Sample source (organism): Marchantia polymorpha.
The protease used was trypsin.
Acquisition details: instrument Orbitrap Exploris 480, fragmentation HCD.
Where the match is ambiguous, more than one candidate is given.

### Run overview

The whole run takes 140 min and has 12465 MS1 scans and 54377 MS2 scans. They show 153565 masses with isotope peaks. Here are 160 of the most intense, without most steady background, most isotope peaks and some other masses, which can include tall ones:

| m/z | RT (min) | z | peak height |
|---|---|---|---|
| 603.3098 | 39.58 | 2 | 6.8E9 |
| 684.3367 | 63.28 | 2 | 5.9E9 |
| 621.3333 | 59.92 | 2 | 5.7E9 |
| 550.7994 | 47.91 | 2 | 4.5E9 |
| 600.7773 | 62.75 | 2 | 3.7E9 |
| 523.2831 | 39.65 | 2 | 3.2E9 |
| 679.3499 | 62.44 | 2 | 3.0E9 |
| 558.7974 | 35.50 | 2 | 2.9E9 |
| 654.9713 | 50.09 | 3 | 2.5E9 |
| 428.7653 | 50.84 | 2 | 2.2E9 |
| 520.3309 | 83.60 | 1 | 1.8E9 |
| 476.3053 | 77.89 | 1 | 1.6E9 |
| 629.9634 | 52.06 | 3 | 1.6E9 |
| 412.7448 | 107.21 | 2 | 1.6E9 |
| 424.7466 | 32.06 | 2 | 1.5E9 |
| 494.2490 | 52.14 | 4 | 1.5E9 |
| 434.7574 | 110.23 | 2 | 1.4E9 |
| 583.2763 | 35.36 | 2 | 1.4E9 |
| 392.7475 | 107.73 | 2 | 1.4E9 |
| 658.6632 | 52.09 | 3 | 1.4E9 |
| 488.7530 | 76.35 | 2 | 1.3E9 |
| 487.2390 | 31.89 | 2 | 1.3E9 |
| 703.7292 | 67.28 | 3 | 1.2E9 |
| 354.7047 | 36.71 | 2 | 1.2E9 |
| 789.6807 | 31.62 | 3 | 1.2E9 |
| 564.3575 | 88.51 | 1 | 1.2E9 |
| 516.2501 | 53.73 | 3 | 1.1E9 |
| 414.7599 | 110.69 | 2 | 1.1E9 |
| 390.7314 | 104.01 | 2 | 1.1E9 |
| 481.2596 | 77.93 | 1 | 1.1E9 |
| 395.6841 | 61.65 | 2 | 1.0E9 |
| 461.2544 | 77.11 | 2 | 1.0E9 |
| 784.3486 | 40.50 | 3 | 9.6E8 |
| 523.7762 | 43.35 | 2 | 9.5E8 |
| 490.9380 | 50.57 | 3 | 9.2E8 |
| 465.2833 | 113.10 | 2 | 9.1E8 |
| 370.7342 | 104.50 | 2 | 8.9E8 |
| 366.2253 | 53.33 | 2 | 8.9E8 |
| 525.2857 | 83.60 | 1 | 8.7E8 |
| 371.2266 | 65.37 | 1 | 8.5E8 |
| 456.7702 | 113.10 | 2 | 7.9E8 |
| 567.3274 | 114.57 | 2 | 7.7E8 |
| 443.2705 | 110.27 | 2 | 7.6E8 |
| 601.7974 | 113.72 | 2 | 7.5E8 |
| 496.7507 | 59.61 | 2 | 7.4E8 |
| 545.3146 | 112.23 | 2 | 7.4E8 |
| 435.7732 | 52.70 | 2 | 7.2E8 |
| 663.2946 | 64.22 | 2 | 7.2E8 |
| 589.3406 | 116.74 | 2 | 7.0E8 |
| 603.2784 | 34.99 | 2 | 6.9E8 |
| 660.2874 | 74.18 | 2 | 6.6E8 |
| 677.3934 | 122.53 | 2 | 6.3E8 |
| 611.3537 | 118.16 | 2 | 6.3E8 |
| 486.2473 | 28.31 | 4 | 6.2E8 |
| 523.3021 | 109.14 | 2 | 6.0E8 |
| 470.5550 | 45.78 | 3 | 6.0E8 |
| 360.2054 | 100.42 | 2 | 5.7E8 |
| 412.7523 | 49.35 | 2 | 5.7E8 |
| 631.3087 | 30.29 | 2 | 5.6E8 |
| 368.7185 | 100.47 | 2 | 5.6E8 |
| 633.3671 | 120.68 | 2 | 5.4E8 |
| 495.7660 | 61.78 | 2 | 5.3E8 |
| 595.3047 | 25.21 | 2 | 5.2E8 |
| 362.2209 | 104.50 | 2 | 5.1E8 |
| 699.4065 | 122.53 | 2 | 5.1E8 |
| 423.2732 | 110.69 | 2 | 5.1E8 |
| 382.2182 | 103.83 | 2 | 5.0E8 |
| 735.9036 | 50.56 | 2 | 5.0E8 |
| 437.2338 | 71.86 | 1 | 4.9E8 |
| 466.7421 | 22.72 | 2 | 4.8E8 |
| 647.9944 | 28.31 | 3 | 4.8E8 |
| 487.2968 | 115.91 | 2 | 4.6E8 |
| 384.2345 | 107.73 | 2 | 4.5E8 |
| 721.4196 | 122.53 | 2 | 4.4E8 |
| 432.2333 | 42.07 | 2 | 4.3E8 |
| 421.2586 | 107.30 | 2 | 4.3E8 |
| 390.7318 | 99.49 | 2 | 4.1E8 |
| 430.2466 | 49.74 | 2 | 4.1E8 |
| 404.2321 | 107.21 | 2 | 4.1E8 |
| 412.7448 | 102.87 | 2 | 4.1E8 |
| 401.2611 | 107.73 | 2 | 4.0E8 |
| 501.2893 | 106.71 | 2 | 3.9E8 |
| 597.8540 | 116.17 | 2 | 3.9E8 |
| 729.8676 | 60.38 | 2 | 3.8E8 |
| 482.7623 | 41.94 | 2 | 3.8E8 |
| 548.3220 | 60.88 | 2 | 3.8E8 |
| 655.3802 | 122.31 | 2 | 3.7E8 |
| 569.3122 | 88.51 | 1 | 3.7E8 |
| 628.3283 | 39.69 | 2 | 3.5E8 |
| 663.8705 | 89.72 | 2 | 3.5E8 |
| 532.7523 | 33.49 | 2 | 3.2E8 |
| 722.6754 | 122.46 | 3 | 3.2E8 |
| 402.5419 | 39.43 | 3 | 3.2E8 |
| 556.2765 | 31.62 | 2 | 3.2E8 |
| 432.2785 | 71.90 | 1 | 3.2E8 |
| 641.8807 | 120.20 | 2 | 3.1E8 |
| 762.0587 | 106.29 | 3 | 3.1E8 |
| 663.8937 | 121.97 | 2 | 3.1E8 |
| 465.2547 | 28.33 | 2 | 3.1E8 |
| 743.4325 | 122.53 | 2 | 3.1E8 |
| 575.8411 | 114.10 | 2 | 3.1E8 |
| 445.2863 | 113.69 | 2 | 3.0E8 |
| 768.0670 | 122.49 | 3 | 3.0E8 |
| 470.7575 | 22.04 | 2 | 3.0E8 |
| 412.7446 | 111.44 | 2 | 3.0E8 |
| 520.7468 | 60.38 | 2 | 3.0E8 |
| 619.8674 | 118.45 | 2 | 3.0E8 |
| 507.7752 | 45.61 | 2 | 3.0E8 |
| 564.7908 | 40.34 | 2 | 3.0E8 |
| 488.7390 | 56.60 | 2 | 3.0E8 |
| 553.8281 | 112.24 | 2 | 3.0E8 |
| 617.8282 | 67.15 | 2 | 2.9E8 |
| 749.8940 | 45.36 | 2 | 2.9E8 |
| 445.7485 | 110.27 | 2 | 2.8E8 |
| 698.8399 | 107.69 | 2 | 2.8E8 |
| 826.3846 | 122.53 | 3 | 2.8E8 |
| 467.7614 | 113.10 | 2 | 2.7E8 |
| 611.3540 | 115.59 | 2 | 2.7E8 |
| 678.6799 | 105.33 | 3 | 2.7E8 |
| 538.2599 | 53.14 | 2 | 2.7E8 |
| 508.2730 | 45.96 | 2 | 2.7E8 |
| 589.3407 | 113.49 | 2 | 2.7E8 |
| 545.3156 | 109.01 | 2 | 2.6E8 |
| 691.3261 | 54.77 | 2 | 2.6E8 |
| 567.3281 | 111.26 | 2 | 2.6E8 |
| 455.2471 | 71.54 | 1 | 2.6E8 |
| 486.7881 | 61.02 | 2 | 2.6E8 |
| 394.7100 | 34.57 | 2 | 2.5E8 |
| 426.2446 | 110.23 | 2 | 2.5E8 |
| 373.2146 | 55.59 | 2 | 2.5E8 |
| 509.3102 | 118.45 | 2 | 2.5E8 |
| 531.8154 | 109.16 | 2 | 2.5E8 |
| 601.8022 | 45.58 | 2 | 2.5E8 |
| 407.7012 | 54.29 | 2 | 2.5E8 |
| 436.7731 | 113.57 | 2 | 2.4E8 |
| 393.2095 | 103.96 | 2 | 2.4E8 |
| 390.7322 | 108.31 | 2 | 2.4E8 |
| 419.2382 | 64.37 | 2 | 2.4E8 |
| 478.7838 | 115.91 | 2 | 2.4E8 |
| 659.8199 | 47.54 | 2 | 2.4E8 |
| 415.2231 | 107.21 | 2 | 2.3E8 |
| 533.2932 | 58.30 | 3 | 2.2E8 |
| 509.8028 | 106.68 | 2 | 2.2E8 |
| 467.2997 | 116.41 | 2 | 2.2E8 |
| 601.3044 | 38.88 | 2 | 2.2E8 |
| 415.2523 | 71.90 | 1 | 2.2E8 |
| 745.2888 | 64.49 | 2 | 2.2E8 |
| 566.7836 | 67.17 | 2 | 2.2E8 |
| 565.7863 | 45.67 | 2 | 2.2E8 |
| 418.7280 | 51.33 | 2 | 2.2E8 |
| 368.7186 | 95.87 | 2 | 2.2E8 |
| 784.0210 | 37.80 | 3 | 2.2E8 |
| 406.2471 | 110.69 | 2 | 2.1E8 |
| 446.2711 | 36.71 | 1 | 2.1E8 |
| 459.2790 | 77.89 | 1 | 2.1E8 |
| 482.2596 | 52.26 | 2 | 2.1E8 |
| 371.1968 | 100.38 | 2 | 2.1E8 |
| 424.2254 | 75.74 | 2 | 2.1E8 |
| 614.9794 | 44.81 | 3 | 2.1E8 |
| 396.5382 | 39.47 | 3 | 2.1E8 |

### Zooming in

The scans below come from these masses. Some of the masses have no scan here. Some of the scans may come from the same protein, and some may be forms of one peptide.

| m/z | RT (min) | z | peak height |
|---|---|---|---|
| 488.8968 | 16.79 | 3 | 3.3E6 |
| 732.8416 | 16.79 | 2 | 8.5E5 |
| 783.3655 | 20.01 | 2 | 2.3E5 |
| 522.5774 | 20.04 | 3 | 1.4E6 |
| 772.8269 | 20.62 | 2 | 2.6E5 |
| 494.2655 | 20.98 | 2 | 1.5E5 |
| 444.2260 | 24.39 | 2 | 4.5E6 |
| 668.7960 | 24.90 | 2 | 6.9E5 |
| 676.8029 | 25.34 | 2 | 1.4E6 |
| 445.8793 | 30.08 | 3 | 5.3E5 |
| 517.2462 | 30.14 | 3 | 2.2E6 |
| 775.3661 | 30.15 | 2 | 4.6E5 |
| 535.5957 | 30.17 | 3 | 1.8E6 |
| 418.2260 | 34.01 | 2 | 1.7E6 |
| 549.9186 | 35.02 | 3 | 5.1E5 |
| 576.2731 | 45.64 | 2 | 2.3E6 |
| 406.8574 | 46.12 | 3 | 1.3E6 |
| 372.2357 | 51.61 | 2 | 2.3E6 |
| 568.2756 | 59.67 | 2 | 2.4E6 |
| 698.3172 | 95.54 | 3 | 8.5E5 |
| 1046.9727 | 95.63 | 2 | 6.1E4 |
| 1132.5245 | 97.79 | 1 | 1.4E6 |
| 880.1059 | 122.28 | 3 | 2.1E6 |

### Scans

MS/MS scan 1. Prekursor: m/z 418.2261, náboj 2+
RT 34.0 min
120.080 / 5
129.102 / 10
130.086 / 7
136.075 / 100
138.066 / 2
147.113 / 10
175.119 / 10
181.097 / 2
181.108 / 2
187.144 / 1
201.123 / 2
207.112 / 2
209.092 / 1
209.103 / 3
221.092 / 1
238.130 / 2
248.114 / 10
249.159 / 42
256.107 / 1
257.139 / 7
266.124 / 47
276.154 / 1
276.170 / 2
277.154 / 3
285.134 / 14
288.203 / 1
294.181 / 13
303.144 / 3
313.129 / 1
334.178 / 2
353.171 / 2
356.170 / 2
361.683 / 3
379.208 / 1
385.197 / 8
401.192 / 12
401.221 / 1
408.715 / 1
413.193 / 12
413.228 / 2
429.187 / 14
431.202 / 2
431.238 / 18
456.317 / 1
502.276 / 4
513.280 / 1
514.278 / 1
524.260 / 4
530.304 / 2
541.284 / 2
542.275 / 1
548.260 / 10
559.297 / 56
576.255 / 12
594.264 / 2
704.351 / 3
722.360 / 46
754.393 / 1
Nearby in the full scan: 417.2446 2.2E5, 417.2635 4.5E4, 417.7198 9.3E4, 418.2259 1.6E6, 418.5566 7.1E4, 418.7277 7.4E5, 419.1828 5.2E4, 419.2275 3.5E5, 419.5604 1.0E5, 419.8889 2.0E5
Assigned peaks:
147.113  y1 +K
294.181  y2 +F
431.238  y3 +H
502.276  y4 +A
559.297  y5 +G
722.360  y6 +Y
361.683  y6(2+)
277.154  b2 +LY
334.178  b3 +G
542.275  b5 +AH
129.102  y1-H2O
130.086  y1-NH3
276.170  y2-H2O
413.228  y3-H2O
353.171  y6-NH3(2+)
524.260  b5-H2O
249.159  a2
514.278  a5
181.108  int AH-CO
209.103  int AH
221.092  int YG
257.139  int HF-CO
266.124  int GAH
285.134  int HF
356.170  int AHF
413.193  int GAHF
429.187  int YGAH
120.080  imm(F)
136.075  imm(Y)
Candidates:
1. LYGAHFK (99%)
From: RNA helicase (AXG93_1467s1250, A0A176WLM4)

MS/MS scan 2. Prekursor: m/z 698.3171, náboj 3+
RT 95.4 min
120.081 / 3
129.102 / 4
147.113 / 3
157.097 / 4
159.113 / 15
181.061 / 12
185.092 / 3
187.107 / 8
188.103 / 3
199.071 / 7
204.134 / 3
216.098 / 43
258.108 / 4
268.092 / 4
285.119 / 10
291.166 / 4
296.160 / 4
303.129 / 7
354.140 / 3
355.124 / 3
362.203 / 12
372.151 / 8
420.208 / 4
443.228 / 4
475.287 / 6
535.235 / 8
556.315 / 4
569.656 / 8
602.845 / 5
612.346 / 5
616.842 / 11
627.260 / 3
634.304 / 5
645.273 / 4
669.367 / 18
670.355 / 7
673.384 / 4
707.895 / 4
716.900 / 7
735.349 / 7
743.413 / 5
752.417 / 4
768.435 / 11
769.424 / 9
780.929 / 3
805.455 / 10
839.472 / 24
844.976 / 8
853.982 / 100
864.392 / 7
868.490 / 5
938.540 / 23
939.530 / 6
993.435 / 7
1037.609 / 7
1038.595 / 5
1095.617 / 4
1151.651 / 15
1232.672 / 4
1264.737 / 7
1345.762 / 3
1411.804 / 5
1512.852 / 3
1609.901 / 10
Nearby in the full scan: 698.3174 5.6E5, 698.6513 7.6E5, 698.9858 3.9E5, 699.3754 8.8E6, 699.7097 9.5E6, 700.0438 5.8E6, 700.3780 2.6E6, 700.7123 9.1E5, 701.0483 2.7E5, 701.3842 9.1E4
Assigned peaks:
147.113  y1 +K
291.166  y3 +GS
420.208  y4 +E
535.235  y5 +D
634.304  y6 +V
735.349  y7 +T
864.392  y8 +E
993.435  y9 +E
187.107  b2 +SV
645.273  b6
129.102  y1-H2O
627.260  b6-H2O
159.113  a2
Candidates:
1. SVEDDVVAADVEETVDEGSK (90%)
From: RNA helicase (AXG93_1467s1250, A0A176WLM4)

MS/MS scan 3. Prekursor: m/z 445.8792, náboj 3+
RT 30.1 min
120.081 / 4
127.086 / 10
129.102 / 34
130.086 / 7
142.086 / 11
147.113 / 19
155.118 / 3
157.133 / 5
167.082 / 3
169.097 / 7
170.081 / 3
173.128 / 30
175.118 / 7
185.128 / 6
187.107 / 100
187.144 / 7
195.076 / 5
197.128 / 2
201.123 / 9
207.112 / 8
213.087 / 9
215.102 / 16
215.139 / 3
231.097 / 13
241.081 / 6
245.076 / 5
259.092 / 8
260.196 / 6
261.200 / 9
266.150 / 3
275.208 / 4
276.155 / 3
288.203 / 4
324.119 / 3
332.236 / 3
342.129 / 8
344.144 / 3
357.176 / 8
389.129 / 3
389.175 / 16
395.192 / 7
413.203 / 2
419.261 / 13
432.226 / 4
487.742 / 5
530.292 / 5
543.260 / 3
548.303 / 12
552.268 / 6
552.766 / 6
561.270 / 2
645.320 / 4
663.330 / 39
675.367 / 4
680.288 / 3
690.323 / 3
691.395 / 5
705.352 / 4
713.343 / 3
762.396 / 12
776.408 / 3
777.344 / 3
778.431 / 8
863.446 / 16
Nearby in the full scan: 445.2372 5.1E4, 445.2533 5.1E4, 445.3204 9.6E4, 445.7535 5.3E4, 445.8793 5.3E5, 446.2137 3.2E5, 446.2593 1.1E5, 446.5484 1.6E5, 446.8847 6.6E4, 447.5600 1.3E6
Assigned peaks:
147.113  y1 +K
275.208  y2 +K
419.261  y4 +GS
548.303  y5 +E
663.330  y6 +D
762.396  y7 +V
863.446  y8 +T
432.226  y8(2+)
561.270  y10(2+) +EE
215.102  b2 +DV
344.144  b3 +E
129.102  y1-H2O
130.086  y1-NH3
530.292  y5-H2O
645.320  y6-H2O
487.742  y9-H2O(2+)
552.268  y10-H2O(2+)
187.107  a2
173.128  int TV-CO
201.123  int TV
213.087  int ET-H2O
231.097  int ET
241.081  int EE-H2O
245.076  int DE
259.092  int EE
389.129  int DEGS
552.766  y10-H2O(2+) M+1
Candidates:
1. DVEETVDEGSKK (99%)
From: RNA helicase (AXG93_1467s1250, A0A176WLM4)

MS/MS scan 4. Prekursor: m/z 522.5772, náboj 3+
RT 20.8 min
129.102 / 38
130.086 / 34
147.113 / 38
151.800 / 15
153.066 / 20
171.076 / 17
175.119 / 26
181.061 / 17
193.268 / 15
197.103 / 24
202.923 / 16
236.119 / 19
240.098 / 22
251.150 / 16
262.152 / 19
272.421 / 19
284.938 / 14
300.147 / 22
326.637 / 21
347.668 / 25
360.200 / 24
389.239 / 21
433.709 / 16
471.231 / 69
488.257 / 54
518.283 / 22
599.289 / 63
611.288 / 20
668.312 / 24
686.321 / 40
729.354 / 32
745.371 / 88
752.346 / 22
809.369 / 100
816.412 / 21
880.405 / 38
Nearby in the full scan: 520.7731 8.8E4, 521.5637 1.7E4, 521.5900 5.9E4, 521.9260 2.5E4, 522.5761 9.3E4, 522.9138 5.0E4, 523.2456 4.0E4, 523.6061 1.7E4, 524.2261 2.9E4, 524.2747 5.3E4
Assigned peaks:
147.113  y1 +K
389.239  y3 +LE
518.283  y4 +E
752.346  y6 +SM[Oxidation]
809.369  y7 +G
880.405  y8 +A
471.231  b4
236.119  b4(2+)
599.289  b5 +Q
300.147  b5(2+)
686.321  b6 +S
129.102  y1-H2O
130.086  y1-NH3
745.371  y7-CH4SO
816.412  y8-CH4SO
197.103  b2-NH3
668.312  b6-H2O
Candidates:
1. GREQQSAGSM[Oxidation]ELEK (99%)
From: RNA helicase (AXG93_1467s1250, A0A176WLM4)

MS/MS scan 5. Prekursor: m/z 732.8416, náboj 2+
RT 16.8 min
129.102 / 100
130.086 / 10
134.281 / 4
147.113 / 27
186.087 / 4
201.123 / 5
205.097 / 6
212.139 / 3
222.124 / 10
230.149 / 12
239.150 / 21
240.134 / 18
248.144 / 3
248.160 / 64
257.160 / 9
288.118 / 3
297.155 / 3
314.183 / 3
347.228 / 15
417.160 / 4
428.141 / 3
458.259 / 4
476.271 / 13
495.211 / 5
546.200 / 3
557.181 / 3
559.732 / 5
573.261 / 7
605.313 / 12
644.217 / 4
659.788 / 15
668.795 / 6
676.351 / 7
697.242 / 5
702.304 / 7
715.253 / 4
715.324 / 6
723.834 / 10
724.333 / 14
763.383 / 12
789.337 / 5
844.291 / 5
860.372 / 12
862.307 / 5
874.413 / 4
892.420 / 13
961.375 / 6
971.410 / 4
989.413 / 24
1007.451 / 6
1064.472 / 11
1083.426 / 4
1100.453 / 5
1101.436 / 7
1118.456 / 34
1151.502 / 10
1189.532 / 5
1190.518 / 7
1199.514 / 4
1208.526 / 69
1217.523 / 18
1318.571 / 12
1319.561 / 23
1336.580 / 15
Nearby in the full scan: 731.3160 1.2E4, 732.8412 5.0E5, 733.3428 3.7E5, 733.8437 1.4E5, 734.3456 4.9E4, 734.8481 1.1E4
Assigned peaks:
147.113  y1 +K
248.160  y2 +T
347.228  y3 +V
476.271  y4 +E
605.313  y5 +E
676.351  y6 +A
763.383  y7 +S
892.420  y8 +E
1007.451  y9 +D
1064.472  y10 +G
1151.502  y11 +S
1208.526  y12 +G
1336.580  y13 +Q
668.795  y13(2+)
257.160  b2 +KQ
314.183  b3 +G
573.261  b6 +SGD
702.304  b7 +E
789.337  b8 +S
860.372  b9 +A
989.413  b10 +E
495.211  b10(2+)
1118.456  b11 +E
559.732  b11(2+)
1217.523  b12 +V
1318.571  b13 +T
659.788  b13(2+)
129.102  y1-H2O
130.086  y1-NH3
230.149  y2-H2O
458.259  y4-H2O
874.413  y8-H2O
1190.518  y12-H2O
1319.561  y13-NH3
239.150  b2-H2O
240.134  b2-NH3
297.155  b3-NH3
971.410  b10-H2O
1100.453  b11-H2O
1101.436  b11-NH3
1199.514  b12-H2O
1189.532  a12
723.834  precursor-H2O(2+)
724.333  precursor-NH3(2+)
186.087  int QG
201.123  int VT
288.118  int ESA
417.160  int ESAE
Candidates:
1. KQGSGDESAEEVTK (99%)
From: RNA helicase (AXG93_1467s1250, A0A176WLM4)

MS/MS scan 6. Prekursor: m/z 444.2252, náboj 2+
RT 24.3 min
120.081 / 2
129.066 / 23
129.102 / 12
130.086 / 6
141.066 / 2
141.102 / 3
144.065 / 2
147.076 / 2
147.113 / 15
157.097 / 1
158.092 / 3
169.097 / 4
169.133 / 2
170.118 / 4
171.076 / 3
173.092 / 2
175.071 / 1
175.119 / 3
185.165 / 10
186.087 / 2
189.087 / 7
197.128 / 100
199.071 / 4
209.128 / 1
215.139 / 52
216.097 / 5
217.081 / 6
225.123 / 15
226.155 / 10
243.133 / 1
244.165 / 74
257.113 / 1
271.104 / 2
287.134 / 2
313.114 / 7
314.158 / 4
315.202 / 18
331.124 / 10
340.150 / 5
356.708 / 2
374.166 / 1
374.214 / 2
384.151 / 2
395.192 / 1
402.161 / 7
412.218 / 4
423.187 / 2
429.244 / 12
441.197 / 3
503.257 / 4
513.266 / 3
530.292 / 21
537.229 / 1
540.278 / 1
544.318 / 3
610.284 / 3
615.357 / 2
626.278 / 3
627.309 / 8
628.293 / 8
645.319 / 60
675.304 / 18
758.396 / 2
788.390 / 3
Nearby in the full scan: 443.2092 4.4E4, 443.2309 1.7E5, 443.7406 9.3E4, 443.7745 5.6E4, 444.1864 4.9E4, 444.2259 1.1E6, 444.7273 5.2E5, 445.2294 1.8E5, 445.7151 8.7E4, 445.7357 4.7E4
Assigned peaks:
147.113  y1 +K
244.165  y2 +P
315.202  y3 +A
429.244  y4 +N
530.292  y5 +T
645.319  y6 +D
758.396  y7 +I
243.133  b2 +EI
129.102  y1-H2O
130.086  y1-NH3
226.155  y2-H2O
412.218  y4-NH3
513.266  y5-NH3
627.309  y6-H2O
628.293  y6-NH3
314.158  y6-H2O(2+)
225.123  b2-H2O
340.150  b3-H2O
441.197  b4-H2O
626.278  b6-H2O
215.139  a2
141.102  int AP-CO
158.092  int NA-CO
169.097  int AP
186.087  int NA
189.087  int DT-CO
199.071  int DT-H2O
216.097  int TN
217.081  int DT
287.134  int TNA
313.114  int DTN-H2O
331.124  int DTN
402.161  int DTNA
Candidates:
1. EIDTNAPK (99%)
From: RNA helicase (AXG93_1467s1250, A0A176WLM4)

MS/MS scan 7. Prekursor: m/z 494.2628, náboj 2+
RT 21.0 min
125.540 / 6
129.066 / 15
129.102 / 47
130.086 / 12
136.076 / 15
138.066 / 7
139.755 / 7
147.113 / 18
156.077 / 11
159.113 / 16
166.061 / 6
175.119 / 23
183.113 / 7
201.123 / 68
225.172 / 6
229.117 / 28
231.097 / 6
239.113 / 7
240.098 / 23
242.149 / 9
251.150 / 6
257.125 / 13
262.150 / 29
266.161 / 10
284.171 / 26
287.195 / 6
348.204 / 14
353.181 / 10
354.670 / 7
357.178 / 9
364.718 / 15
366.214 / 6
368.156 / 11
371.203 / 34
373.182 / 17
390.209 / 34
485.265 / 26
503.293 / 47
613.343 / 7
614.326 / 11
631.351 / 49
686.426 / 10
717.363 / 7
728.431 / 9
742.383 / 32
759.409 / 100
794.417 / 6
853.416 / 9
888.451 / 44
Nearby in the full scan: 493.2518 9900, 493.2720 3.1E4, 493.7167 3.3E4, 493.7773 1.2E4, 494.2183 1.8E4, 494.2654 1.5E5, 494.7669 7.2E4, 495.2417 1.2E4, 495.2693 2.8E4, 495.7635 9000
Assigned peaks:
175.119  y1 +R
262.150  y2 +S
390.209  y3 +Q
503.293  y4 +L
631.351  y5 +Q
759.409  y6 +Q
888.451  y7 +E
229.117  b2 +VE
357.178  b3 +Q
373.182  y3-NH3
613.343  y5-H2O
614.326  y5-NH3
742.383  y6-NH3
371.203  y6-H2O(2+)
201.123  a2
242.149  int QL
257.125  int QQ
Candidates:
1. VEQQLQSR (99%)
From: RNA helicase (AXG93_1467s1250, A0A176WLM4)

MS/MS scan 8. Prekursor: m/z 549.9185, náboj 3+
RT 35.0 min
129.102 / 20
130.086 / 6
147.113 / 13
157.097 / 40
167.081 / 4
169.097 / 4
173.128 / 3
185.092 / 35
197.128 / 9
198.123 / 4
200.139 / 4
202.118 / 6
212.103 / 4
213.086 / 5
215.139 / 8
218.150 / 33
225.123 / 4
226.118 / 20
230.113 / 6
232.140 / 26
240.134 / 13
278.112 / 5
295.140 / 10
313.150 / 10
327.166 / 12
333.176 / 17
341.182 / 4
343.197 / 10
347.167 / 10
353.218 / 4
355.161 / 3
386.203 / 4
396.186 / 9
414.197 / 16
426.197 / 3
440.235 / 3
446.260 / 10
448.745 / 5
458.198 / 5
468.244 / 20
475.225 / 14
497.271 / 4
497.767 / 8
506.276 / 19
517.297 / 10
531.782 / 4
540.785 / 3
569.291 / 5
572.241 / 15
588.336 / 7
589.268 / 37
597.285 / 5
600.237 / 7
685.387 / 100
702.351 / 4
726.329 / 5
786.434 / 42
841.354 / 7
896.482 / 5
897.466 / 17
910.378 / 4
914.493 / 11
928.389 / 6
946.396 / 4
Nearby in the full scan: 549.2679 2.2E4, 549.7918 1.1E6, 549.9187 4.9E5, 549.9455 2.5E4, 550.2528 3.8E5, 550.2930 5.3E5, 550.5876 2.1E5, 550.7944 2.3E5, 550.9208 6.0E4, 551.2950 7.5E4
Assigned peaks:
232.140  y2 +GR
347.167  y3 +D
475.225  y4 +Q
589.268  y5 +N
295.140  y5(2+)
702.351  y6 +L
426.197  y11(3+)
946.396  b8
458.198  y4-NH3
572.241  y5-NH3
225.123  b2-H2O
597.285  b5-H2O
726.329  b6-H2O
841.354  b7-H2O
928.389  b8-H2O
215.139  a2
Candidates:
1. ELEKDEDSLNQDGR (90%)
From: NECAP PHear domain-containing protein (MARPO_0012s0162, A0A2R6XJF9)
Probable second peptide in the scan: SPQTPAAIDAK, charge 2, m/z 549.79; its peaks: y1 147.113, b2 185.092, y2 218.150, b3 313.150, y3 333.176, b4 414.197, y4 446.260, y5 517.297, y6 588.336, y7 685.387, y8 786.434, y9 914.493

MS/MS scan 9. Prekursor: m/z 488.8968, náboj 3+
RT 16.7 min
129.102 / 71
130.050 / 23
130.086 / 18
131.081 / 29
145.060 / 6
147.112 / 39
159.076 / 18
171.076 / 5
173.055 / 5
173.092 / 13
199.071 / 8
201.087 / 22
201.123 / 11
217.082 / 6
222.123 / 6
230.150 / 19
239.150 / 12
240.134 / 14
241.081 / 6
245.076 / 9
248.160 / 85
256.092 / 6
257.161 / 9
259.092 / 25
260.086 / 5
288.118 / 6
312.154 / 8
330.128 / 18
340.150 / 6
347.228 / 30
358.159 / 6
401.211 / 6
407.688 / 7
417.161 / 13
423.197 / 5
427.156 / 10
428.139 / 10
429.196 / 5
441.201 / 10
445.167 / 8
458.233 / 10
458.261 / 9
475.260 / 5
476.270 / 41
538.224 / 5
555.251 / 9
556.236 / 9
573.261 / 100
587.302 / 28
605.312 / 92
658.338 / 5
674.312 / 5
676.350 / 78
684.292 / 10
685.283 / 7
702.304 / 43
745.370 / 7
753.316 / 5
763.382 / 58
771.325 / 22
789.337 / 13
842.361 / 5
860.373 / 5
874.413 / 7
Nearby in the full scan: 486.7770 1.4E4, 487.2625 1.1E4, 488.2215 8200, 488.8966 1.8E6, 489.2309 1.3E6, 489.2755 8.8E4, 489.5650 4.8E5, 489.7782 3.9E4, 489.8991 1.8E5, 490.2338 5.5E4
The same neutral mass as scan 5, in a different charge state and at about the same time. The peaks in common include scan 5's b9, y1, y2, y3, y4, y5, y6 and y7.
Assigned peaks:
147.112  y1 +K
248.160  y2 +T
347.228  y3 +V
476.270  y4 +E
605.312  y5 +E
676.350  y6 +A
763.382  y7 +S
257.161  b2 +KQ
401.211  b4 +GS
458.233  b5 +G
573.261  b6 +D
702.304  b7 +E
789.337  b8 +S
860.373  b9 +A
129.102  y1-H2O
130.086  y1-NH3
230.150  y2-H2O
458.261  y4-H2O
587.302  y5-H2O
658.338  y6-H2O
745.370  y7-H2O
874.413  y8-H2O
239.150  b2-H2O
240.134  b2-NH3
555.251  b6-H2O
556.236  b6-NH3
684.292  b7-H2O
685.283  b7-NH3
771.325  b8-H2O
842.361  b9-H2O
674.312  a7
131.081  int SA-CO
145.060  int GS
159.076  int SA
173.055  int GD
173.092  int AE-CO
199.071  int ES-H2O
201.087  int AE
201.123  int VT
217.082  int ES
241.081  int EE-H2O
245.076  int DE
259.092  int EE
260.086  int SGD
288.118  int ESA
330.128  int AEE
340.150  int EEV-H2O
358.159  int EEV
417.161  int ESAE
429.196  int AEEV
Candidates:
1. KQGSGDESAEEVTK (99%)
From: RNA helicase (AXG93_1467s1250, A0A176WLM4)

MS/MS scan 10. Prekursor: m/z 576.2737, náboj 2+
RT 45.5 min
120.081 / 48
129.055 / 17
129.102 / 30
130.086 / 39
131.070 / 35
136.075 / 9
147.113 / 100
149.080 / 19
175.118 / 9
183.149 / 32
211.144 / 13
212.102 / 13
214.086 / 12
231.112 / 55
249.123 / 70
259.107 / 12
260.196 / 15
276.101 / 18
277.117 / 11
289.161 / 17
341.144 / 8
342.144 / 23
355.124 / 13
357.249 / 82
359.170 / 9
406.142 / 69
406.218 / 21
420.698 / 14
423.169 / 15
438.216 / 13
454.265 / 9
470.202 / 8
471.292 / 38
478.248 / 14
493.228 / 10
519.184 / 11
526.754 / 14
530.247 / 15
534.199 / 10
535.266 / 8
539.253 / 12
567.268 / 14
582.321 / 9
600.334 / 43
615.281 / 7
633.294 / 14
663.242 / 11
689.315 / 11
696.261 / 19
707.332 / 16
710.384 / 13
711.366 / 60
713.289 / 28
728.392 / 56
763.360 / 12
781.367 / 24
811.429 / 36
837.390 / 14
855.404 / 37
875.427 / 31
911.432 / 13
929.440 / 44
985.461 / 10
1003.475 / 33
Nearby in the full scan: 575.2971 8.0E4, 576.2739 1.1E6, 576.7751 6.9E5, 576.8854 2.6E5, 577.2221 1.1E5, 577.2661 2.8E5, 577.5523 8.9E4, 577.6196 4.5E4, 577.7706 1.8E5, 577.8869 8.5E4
Assigned peaks:
147.113  y1 +K
260.196  y2 +I
357.249  y3 +P
471.292  y4 +N
600.334  y5 +E
728.392  y6 +Q
875.427  y7 +M[Oxidation]
438.216  y7(2+)
277.117  b2 +EF
129.102  y1-H2O
130.086  y1-NH3
454.265  y4-NH3
582.321  y5-H2O
710.384  y6-H2O
711.366  y6-NH3
811.429  y7-CH4SO
406.218  y7-CH4SO(2+)
259.107  b2-H2O
406.142  b3-H2O
534.199  b4-H2O
663.242  b5-H2O
249.123  a2
567.268  precursor-H2O(2+)
183.149  int PI-CO
211.144  int PI
212.102  int NP
276.101  int M[Oxidation]Q
341.144  int ENP
423.169  int FM[Oxidation]Q
519.184  int M[Oxidation]QEN
120.081  imm(F)
Candidates:
1. EFM[Oxidation]QENPIK (99%)
From: RNA helicase (AXG93_1467s1250, A0A176WLM4)

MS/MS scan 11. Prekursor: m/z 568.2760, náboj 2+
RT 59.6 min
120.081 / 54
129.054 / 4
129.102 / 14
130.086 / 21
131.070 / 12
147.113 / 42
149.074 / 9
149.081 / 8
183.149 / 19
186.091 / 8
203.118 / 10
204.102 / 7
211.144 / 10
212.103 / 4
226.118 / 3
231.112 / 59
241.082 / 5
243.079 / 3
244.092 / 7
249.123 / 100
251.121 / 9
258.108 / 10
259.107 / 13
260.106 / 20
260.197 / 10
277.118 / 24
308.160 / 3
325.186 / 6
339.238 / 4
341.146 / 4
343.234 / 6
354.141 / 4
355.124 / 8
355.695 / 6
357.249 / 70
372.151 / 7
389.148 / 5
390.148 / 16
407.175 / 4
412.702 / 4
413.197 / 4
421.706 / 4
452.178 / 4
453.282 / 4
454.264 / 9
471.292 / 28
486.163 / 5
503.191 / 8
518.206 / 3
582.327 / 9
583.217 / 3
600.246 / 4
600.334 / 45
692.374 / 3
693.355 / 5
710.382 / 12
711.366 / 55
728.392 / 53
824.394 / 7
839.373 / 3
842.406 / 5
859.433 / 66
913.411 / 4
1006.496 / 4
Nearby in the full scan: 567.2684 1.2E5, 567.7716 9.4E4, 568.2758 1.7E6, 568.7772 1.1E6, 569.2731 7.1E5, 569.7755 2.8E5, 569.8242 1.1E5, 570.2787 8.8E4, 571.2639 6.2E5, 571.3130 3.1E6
Against scan 10, this peptide measures about 16.00 Da lighter. Recurring here: scan 10's b2, y1, y2, y3, y4, y5 and y6. Shifted by that mass: that scan's y7 to 859.433.
Assigned peaks:
147.113  y1 +K
260.197  y2 +I
357.249  y3 +P
471.292  y4 +N
600.334  y5 +E
728.392  y6 +Q
859.433  y7 +M
1006.496  y8 +F
277.118  b2 +EF
129.102  y1-H2O
130.086  y1-NH3
339.238  y3-H2O
453.282  y4-H2O
454.264  y4-NH3
582.327  y5-H2O
710.382  y6-H2O
711.366  y6-NH3
355.695  y6-H2O(2+)
842.406  y7-NH3
421.706  y7-NH3(2+)
259.107  b2-H2O
390.148  b3-H2O
518.206  b4-H2O
249.123  a2
183.149  int PI-CO
211.144  int PI
212.103  int NP
244.092  int EN
258.108  int QE
260.106  int MQ
325.186  int NPI
341.146  int ENP
354.141  int QEN-H2O
372.151  int QEN
389.148  int MQE
407.175  int FMQ
503.191  int MQEN
120.081  imm(F)
Candidates:
1. EFMQENPIK (99%)
From: RNA helicase (AXG93_1467s1250, A0A176WLM4)

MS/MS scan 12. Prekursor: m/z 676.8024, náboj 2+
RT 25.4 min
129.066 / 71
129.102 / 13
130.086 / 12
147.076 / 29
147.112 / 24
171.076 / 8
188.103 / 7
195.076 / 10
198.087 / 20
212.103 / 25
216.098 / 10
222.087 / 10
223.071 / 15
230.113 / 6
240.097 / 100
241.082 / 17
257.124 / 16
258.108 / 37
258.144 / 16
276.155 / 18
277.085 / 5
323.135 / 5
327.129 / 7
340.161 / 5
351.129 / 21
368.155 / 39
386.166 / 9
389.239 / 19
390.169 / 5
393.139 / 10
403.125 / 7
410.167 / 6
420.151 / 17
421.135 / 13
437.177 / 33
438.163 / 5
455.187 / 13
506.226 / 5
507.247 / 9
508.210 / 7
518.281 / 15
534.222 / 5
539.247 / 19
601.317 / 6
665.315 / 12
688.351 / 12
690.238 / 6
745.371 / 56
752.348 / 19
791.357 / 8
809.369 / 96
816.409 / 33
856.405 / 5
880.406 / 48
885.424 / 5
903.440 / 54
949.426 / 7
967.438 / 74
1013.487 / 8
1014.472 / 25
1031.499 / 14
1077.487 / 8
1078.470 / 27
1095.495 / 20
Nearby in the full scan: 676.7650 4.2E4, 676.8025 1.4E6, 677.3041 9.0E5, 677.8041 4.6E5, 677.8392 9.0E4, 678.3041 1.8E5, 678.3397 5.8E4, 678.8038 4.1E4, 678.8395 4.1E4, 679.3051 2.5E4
Relative to scan 4, this peptide measures about 213.12 Da lighter. Shared peaks include scan 4's y1, y3, y4, y6, y7 and y8. Moved by the same mass: that scan's b4 to 258.108 (b2 here), b5 to 386.166 (b3 here).
Assigned peaks:
147.112  y1 +K
276.155  y2 +E
389.239  y3 +L
518.281  y4 +E
665.315  y5 +M[Oxidation]
752.348  y6 +S
809.369  y7 +G
880.406  y8 +A
967.438  y9 +S
1095.495  y10 +Q
258.108  b2 +EQ
386.166  b3 +Q
129.102  y1-H2O
130.086  y1-NH3
258.144  y2-H2O
601.317  y5-CH4SO
688.351  y6-CH4SO
745.371  y7-CH4SO
791.357  y7-H2O
816.409  y8-CH4SO
903.440  y9-CH4SO
949.426  y9-H2O
1031.499  y10-CH4SO
1077.487  y10-H2O
1078.470  y10-NH3
539.247  y10-H2O(2+)
240.097  b2-H2O
241.082  b2-NH3
368.155  b3-H2O
455.187  b4-H2O
230.113  a2
129.066  int AG
188.103  int QS-CO
198.087  int QS-H2O
216.098  int QS
257.124  int QQ
277.085  int M[Oxidation]E
390.169  int M[Oxidation]EL
421.135  int GSM[Oxidation]E
Candidates:
1. EQQSAGSM[Oxidation]ELEK (99%)
From: RNA helicase (AXG93_1467s1250, A0A176WLM4)

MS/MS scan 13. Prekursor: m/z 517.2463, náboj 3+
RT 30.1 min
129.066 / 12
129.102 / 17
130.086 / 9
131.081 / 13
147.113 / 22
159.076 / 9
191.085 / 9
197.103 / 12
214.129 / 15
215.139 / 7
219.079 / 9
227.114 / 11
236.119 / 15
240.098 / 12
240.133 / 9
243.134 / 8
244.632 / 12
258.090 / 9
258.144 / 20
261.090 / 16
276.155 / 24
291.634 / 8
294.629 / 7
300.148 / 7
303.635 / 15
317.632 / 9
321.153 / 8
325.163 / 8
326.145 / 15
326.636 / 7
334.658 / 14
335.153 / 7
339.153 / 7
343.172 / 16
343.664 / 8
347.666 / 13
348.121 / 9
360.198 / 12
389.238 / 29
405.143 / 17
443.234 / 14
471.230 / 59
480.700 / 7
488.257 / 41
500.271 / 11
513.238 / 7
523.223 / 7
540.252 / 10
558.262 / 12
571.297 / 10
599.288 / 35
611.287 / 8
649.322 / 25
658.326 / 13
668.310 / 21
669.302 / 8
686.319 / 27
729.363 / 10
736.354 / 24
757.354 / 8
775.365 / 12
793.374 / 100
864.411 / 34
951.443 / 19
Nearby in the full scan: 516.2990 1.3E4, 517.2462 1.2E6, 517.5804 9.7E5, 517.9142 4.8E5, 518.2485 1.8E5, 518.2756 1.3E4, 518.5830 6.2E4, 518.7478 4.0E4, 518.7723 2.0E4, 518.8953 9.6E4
Against scan 4, this peptide measures about 15.99 Da lighter. The peaks in common include that scan's b4, b4(2+), b5, b5(2+), b6, y1 and y3. Shifted by that mass: scan 4's y6 to 736.354, y7 to 793.374, y8 to 864.411.
Assigned peaks:
147.113  y1 +K
276.155  y2 +E
389.238  y3 +L
649.322  y5 +ME
325.163  y5(2+)
736.354  y6 +S
793.374  y7 +G
864.411  y8 +A
951.443  y9 +S
540.252  y10(2+) +Q
214.129  b2 +GR
343.172  b3 +E
471.230  b4 +Q
236.119  b4(2+)
599.288  b5 +Q
300.148  b5(2+)
686.319  b6 +S
343.664  b6(2+)
757.354  b7 +A
129.102  y1-H2O
130.086  y1-NH3
258.144  y2-H2O
500.271  y4-H2O
775.365  y7-H2O
197.103  b2-NH3
326.145  b3-NH3
227.114  b4-H2O(2+)
291.634  b5-NH3(2+)
668.310  b6-H2O
334.658  b6-H2O(2+)
335.153  b6-NH3(2+)
443.234  a4
571.297  a5
658.326  a6
729.363  a7
129.066  int AG
131.081  int SA-CO
159.076  int SA
191.085  int SM-CO
215.139  int EL-CO
219.079  int SM
243.134  int EL
261.090  int ME
348.121  int SME
405.143  int GSME
Candidates:
1. GREQQSAGSMELEK (99%)
From: RNA helicase (AXG93_1467s1250, A0A176WLM4)

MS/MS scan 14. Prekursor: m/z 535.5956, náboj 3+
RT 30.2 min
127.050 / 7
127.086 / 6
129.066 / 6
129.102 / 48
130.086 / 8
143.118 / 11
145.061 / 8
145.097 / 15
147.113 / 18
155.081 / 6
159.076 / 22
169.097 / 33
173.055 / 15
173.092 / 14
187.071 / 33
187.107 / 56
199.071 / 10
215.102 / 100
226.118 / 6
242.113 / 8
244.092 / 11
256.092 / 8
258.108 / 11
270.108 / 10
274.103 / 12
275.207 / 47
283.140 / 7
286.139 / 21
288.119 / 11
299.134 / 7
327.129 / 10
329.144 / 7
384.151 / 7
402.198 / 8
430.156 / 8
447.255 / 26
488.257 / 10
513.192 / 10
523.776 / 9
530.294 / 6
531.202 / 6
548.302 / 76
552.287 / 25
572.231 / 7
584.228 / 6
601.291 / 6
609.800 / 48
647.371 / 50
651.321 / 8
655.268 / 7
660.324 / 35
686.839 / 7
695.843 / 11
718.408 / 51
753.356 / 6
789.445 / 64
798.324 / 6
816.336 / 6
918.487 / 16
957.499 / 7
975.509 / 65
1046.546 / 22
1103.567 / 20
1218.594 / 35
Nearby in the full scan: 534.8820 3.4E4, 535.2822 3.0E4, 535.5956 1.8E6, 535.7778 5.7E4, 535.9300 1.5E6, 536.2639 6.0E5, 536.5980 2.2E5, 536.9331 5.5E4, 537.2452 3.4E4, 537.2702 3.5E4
Assigned peaks:
147.113  y1 +K
275.207  y2 +K
447.255  y4 +GD
548.302  y5 +T
647.371  y6 +V
718.408  y7 +A
789.445  y8 +A
918.487  y9 +E
975.509  y10 +G
488.257  y10(2+)
1046.546  y11 +A
523.776  y11(2+)
1103.567  y12 +G
552.287  y12(2+)
1218.594  y13 +N[Deamidated]
609.800  y13(2+)
660.324  y14(2+) +T
695.843  y15(2+) +A
753.356  y16(2+) +D
215.102  b2 +VD
286.139  b3 +A
816.336  b9
129.102  y1-H2O
130.086  y1-NH3
530.294  y5-H2O
957.499  y10-H2O
601.291  y13-NH3(2+)
651.321  y14-H2O(2+)
686.839  y15-H2O(2+)
798.324  b9-H2O
187.107  a2
129.066  int GA
145.061  int N[Deamidated]G-CO
145.097  int AT-CO
155.081  int AT-H2O
159.076  int TG
173.055  int N[Deamidated]G
173.092  int AT
187.071  int DA
244.092  int N[Deamidated]GA
256.092  int TN[Deamidated]G-H2O
258.108  int AGE
270.108  int DAT-H2O
274.103  int TN[Deamidated]G
288.119  int DAT
329.144  int AGEA
402.198  int TGDK
Candidates:
1. VDATN[Deamidated]GAGEAAVTGDKK (99%)
From: RNA helicase (AXG93_1467s1250, A0A176WLM4)

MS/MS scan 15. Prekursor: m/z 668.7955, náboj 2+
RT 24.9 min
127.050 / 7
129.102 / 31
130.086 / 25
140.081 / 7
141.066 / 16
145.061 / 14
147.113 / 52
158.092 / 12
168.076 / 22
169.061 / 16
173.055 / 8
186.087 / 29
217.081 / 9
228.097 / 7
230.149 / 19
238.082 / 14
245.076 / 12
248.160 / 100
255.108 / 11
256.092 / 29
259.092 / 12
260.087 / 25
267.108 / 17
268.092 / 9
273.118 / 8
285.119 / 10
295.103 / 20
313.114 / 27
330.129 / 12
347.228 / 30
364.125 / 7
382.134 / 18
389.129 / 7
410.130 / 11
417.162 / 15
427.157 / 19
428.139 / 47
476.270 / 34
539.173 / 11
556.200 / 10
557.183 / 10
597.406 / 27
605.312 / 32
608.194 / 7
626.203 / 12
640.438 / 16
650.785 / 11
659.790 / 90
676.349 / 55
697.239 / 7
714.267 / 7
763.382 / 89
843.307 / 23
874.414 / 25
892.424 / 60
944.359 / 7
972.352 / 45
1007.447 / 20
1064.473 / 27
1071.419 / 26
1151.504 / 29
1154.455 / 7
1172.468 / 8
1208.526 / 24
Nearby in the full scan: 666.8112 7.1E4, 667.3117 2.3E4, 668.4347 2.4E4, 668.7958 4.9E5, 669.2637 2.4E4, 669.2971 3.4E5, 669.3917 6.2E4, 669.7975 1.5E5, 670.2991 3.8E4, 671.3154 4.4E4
Relative to scan 9, the neutral mass is about 128.09 Da lighter. Shared peaks include scan 9's y1, y2, y3, y4, y5, y6 and y7. Shifted by that mass: scan 9's b4 to 273.118 (b3 here).
Assigned peaks:
147.113  y1 +K
248.160  y2 +T
347.228  y3 +V
476.270  y4 +E
605.312  y5 +E
676.349  y6 +A
763.382  y7 +S
892.424  y8 +E
1007.447  y9 +D
1064.473  y10 +G
1151.504  y11 +S
1208.526  y12 +G
186.087  b2 +QG
273.118  b3 +S
129.102  y1-H2O
130.086  y1-NH3
230.149  y2-H2O
874.414  y8-H2O
168.076  b2-H2O
169.061  b2-NH3
255.108  b3-H2O
256.092  b3-NH3
313.114  b4-NH3
427.157  b5-H2O
428.139  b5-NH3
556.200  b6-H2O
557.183  b6-NH3
714.267  b8-H2O
843.307  b9-H2O
972.352  b10-H2O
1071.419  b11-H2O
1172.468  b12-H2O
158.092  a2
659.790  precursor-H2O(2+)
127.050  int GS-H2O
145.061  int GS
173.055  int GD
217.081  int ES
245.076  int DE
259.092  int EE
260.087  int SGD
330.129  int AEE
389.129  int SGDE
417.162  int ESAE
Candidates:
1. QGSGDESAEEVTK (99%)
From: RNA helicase (AXG93_1467s1250, A0A176WLM4)

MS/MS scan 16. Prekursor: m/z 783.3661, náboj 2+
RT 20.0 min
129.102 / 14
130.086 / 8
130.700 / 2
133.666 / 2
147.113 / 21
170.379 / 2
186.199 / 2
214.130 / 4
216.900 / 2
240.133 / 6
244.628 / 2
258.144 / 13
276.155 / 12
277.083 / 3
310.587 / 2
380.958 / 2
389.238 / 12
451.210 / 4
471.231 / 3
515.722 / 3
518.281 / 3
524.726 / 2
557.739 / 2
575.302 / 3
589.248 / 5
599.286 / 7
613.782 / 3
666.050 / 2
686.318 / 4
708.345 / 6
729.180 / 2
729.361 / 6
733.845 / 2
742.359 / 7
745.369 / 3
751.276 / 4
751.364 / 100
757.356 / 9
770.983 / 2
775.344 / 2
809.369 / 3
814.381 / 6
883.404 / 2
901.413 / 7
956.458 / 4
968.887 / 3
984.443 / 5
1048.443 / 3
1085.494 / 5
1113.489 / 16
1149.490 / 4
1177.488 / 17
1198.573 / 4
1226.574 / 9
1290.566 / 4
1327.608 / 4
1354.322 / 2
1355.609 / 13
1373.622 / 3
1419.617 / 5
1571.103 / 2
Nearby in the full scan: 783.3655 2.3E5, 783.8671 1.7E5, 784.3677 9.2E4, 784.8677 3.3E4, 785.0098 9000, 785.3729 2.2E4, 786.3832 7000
Same neutral mass as scan 4, in a different charge state. The peaks in common include scan 4's b4, b5, b6, y1, y3, y4 and y7.
Assigned peaks:
147.113  y1 +K
276.155  y2 +E
389.238  y3 +L
518.281  y4 +E
809.369  y7 +GSM[Oxidation]
214.130  b2 +GR
471.231  b4 +EQ
599.286  b5 +Q
686.318  b6 +S
757.356  b7 +A
814.381  b8 +G
901.413  b9 +S
451.210  b9(2+)
1048.443  b10 +M[Oxidation]
524.726  b10(2+)
1177.488  b11 +E
589.248  b11(2+)
1290.566  b12 +L
1419.617  b13 +E
129.102  y1-H2O
130.086  y1-NH3
258.144  y2-H2O
745.369  y7-CH4SO
883.404  b9-H2O
984.443  b10-CH4SO
515.722  b10-H2O(2+)
1113.489  b11-CH4SO
1226.574  b12-CH4SO
1355.609  b13-CH4SO
729.361  a7
1149.490  a11
751.364  precursor-CH4SO(2+)
Candidates:
1. GREQQSAGSM[Oxidation]ELEK (99%)
From: RNA helicase (AXG93_1467s1250, A0A176WLM4)

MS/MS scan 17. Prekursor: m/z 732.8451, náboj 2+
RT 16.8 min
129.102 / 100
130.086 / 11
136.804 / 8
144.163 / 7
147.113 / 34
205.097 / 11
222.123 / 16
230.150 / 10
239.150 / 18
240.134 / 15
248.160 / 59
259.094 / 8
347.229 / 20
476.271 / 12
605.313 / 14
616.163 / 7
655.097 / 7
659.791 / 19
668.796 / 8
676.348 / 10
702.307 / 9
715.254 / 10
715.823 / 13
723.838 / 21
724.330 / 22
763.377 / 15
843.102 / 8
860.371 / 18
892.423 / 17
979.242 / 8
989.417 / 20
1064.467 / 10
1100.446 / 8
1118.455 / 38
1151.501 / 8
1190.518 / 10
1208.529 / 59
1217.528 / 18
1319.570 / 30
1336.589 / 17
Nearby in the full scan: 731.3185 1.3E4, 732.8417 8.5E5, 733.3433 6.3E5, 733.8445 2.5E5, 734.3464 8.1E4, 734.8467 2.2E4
The same precursor as scan 5 and at about the same time. Recurring here: that scan's y6, y7, y8, y10, y11, y12, y13 and y13(2+).
Assigned peaks:
147.113  y1 +K
248.160  y2 +T
347.229  y3 +V
476.271  y4 +E
605.313  y5 +E
676.348  y6 +A
763.377  y7 +S
892.423  y8 +E
1064.467  y10 +GD
1151.501  y11 +S
1208.529  y12 +G
1336.589  y13 +Q
668.796  y13(2+)
702.307  b7
860.371  b9 +SA
989.417  b10 +E
1118.455  b11 +E
1217.528  b12 +V
659.791  b13(2+) +T
129.102  y1-H2O
130.086  y1-NH3
230.150  y2-H2O
1190.518  y12-H2O
1319.570  y13-NH3
239.150  b2-H2O
240.134  b2-NH3
1100.446  b11-H2O
723.838  precursor-H2O(2+)
724.330  precursor-NH3(2+)
259.094  int EE
Candidates:
1. KQGSGDESAEEVTK (99%)
From: RNA helicase (AXG93_1467s1250, A0A176WLM4)

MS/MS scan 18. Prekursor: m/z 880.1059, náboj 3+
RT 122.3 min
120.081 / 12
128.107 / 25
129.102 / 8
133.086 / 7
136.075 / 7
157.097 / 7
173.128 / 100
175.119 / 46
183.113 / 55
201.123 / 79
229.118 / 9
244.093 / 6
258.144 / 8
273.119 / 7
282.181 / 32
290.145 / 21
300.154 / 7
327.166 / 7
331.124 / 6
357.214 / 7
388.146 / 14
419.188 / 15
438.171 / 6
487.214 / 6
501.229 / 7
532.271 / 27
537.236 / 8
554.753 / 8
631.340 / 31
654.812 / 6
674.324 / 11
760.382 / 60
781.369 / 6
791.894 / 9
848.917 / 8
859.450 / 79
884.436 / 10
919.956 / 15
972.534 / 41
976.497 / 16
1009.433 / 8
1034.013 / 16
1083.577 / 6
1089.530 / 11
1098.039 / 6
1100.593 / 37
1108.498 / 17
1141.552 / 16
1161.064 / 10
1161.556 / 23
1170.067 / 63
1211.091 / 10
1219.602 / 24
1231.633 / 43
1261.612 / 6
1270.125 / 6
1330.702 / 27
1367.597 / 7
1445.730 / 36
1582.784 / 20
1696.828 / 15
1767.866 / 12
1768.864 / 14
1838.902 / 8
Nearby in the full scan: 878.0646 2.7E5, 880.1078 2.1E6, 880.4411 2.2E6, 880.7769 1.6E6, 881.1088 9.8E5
Assigned peaks:
175.119  y1 +R
290.145  y2 +D
419.188  y3 +E
532.271  y4 +L
631.340  y5 +V
760.382  y6 +E
859.450  y7 +V
972.534  y8 +I
1100.593  y9 +Q
1231.633  y10 +M
1330.702  y11 +V
1445.730  y12 +D
1582.784  y13 +H
791.894  y13(2+)
1696.828  y14 +N
848.917  y14(2+)
1767.866  y15 +A
884.436  y15(2+)
1838.902  y16 +A
919.956  y16(2+)
976.497  y17(2+) +L
1034.013  y18(2+) +D
1098.039  y19(2+) +Q
1141.552  y20(2+) +S
1170.067  y21(2+) +G
1219.602  y22(2+) +V
1270.125  y23(2+) +T
201.123  b2 +VT
357.214  b4 +VG
654.812  b13(2+)
273.119  y2-NH3
1089.530  y19-NH3(2+)
1161.064  y21-H2O(2+)
1161.556  y21-NH3(2+)
1211.091  y22-NH3(2+)
1261.612  y23-NH3(2+)
183.113  b2-H2O
282.181  b3-H2O
173.128  a2
129.102  int VG-CO
157.097  int VG
229.118  int DL
244.093  int QD
258.144  int TVG
300.154  int DLA
331.124  int SQD
388.146  int GSQD
438.171  int ANHD
1768.864  y15 M+1
Candidates:
1. VTVGSQDLAANHDVMQIVEVLEDR (99%)
From: RNA helicase (AXG93_1467s1250, A0A176WLM4)

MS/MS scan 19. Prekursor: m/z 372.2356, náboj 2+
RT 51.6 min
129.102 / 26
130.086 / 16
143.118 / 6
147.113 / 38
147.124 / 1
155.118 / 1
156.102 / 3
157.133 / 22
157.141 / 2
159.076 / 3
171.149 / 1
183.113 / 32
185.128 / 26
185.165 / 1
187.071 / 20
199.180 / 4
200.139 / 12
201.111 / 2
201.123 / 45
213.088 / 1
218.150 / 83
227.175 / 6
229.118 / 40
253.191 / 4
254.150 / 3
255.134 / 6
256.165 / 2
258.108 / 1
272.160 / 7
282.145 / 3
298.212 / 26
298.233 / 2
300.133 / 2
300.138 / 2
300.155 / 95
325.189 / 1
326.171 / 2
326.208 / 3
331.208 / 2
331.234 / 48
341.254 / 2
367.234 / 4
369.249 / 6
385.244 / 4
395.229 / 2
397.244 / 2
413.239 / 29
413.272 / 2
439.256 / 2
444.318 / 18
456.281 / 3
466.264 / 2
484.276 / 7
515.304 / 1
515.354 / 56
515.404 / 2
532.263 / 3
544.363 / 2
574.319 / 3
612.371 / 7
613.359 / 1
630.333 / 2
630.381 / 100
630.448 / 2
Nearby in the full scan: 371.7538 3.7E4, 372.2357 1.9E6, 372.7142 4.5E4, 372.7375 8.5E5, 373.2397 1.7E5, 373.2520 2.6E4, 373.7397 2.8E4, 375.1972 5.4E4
Assigned peaks:
147.113  y1 +K
218.150  y2 +A
331.234  y3 +L
444.318  y4 +L
515.354  y5 +A
630.381  y6 +D
229.118  b2 +LD
300.155  b3 +A
413.239  b4 +L
129.102  y1-H2O
130.086  y1-NH3
200.139  y2-H2O
612.371  y6-H2O
613.359  y6-NH3
282.145  b3-H2O
395.229  b4-H2O
201.123  a2
272.160  a3
385.244  a4
157.133  int AL-CO
159.076  int DA-CO
185.128  int AL
187.071  int DA
199.180  int LL-CO
227.175  int LL
298.212  int ALL
369.249  int ALLA
Candidates:
1. LDALLAK (80%)
2. IDAILAK (15%)
The sequence fits with Ile and with Leu.
From: RNA helicase (AXG93_1467s1250, A0A176WLM4)

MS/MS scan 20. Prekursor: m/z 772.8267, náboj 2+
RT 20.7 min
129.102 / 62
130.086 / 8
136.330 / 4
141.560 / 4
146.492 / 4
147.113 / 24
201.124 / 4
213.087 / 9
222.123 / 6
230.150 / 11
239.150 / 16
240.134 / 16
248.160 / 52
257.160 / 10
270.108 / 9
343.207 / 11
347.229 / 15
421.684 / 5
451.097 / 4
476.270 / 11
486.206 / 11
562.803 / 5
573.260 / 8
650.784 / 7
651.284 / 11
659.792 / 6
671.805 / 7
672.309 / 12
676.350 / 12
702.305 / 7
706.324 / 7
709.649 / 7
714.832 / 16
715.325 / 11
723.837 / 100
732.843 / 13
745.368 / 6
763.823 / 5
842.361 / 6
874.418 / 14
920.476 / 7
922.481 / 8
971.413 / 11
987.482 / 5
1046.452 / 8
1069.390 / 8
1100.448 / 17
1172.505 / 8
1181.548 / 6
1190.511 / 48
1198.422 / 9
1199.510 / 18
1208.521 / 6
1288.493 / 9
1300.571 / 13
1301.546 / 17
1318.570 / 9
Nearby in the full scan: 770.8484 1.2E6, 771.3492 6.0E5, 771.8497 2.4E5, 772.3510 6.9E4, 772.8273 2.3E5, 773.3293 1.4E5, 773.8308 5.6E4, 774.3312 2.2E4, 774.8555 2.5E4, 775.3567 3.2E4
Compared with scan 17, this peptide measures about 79.96 Da heavier. The peaks in common include scan 17's b7, y1, y2, y3, y4 and y6. Moved by the same mass: scan 17's b10 to 1069.390, b11 to 1198.422, y12 to 1288.493.
Assigned peaks:
147.113  y1 +K
248.160  y2 +T
347.229  y3 +V
476.270  y4 +E
676.350  y6 +AE
1288.493  y12
257.160  b2 +KQ
573.260  b6
702.305  b7 +E
1069.390  b10 +S[Phospho]AE
1198.422  b11 +E
129.102  y1-H2O
130.086  y1-NH3
230.150  y2-H2O
745.368  y7-H3PO4
874.418  y8-H3PO4
1046.452  y10-H3PO4
1190.511  y12-H3PO4
1318.570  y13-H3PO4
659.792  y13-H3PO4(2+)
239.150  b2-H2O
240.134  b2-NH3
842.361  b9-H3PO4
421.684  b9-H3PO4(2+)
971.413  b10-H3PO4
486.206  b10-H3PO4(2+)
1100.448  b11-H3PO4
1199.510  b12-H3PO4
1300.571  b13-H3PO4
650.784  b13-H3PO4(2+)
723.837  precursor-H3PO4(2+)
763.823  precursor-H2O(2+)
201.124  int VT
651.284  b13-H3PO4(2+) M+1
Candidates:
1. KQGSGDES[Phospho]AEEVTK (99%)
From: RNA helicase (AXG93_1467s1250, A0A176WLM4)

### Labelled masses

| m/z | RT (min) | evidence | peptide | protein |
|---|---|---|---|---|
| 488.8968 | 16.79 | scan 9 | KQGSGDESAEEVTK | RNA helicase (A0A176WLM4) |
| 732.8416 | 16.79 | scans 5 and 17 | KQGSGDESAEEVTK | RNA helicase (A0A176WLM4) |
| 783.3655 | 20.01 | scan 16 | GREQQSAGSM[Oxidation]ELEK | RNA helicase (A0A176WLM4) |
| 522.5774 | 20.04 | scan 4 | GREQQSAGSM[Oxidation]ELEK | RNA helicase (A0A176WLM4) |
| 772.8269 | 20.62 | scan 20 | KQGSGDES[Phospho]AEEVTK | RNA helicase (A0A176WLM4) |
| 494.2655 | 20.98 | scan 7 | VEQQLQSR | RNA helicase (A0A176WLM4) |
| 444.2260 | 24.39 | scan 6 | EIDTNAPK | RNA helicase (A0A176WLM4) |
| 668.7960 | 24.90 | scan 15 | QGSGDESAEEVTK | RNA helicase (A0A176WLM4) |
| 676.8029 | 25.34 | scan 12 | EQQSAGSM[Oxidation]ELEK | RNA helicase (A0A176WLM4) |
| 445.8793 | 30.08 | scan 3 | DVEETVDEGSKK | RNA helicase (A0A176WLM4) |
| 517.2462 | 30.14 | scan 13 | GREQQSAGSMELEK | RNA helicase (A0A176WLM4) |
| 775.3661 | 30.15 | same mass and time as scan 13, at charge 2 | GREQQSAGSMELEK | RNA helicase (A0A176WLM4) |
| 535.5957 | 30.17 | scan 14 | VDATN[Deamidated]GAGEAAVTGDKK | RNA helicase (A0A176WLM4) |
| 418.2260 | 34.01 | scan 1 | LYGAHFK | RNA helicase (A0A176WLM4) |
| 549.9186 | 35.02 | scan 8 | ELEKDEDSLNQDGR | NECAP PHear domain-containing protein (A0A2R6XJF9) |
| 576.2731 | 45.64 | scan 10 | EFM[Oxidation]QENPIK | RNA helicase (A0A176WLM4) |
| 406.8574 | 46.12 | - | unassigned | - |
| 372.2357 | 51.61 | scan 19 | LDALLAK (I or L uncertain) | RNA helicase (A0A176WLM4) |
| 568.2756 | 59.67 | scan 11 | EFMQENPIK | RNA helicase (A0A176WLM4) |
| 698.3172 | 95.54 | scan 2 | SVEDDVVAADVEETVDEGSK | RNA helicase (A0A176WLM4) |
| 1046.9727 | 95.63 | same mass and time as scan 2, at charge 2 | SVEDDVVAADVEETVDEGSK | RNA helicase (A0A176WLM4) |
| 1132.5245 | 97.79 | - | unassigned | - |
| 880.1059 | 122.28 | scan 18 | VTVGSQDLAANHDVMQIVEVLEDR | RNA helicase (A0A176WLM4) |

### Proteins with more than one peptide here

- Scans 1, 2, 3, 4, 5, 6, 7, 9, 10, 11, 12, 13, 14, 15, 16, 17, 18, 19 and 20: 13 peptides of RNA helicase (AXG93_1467s1250, A0A176WLM4). These scans cover residues 2-15, 23-43, 46-62, 70-83, 342-374, 380-386, 408-415 and 536-550 of its 562 residues.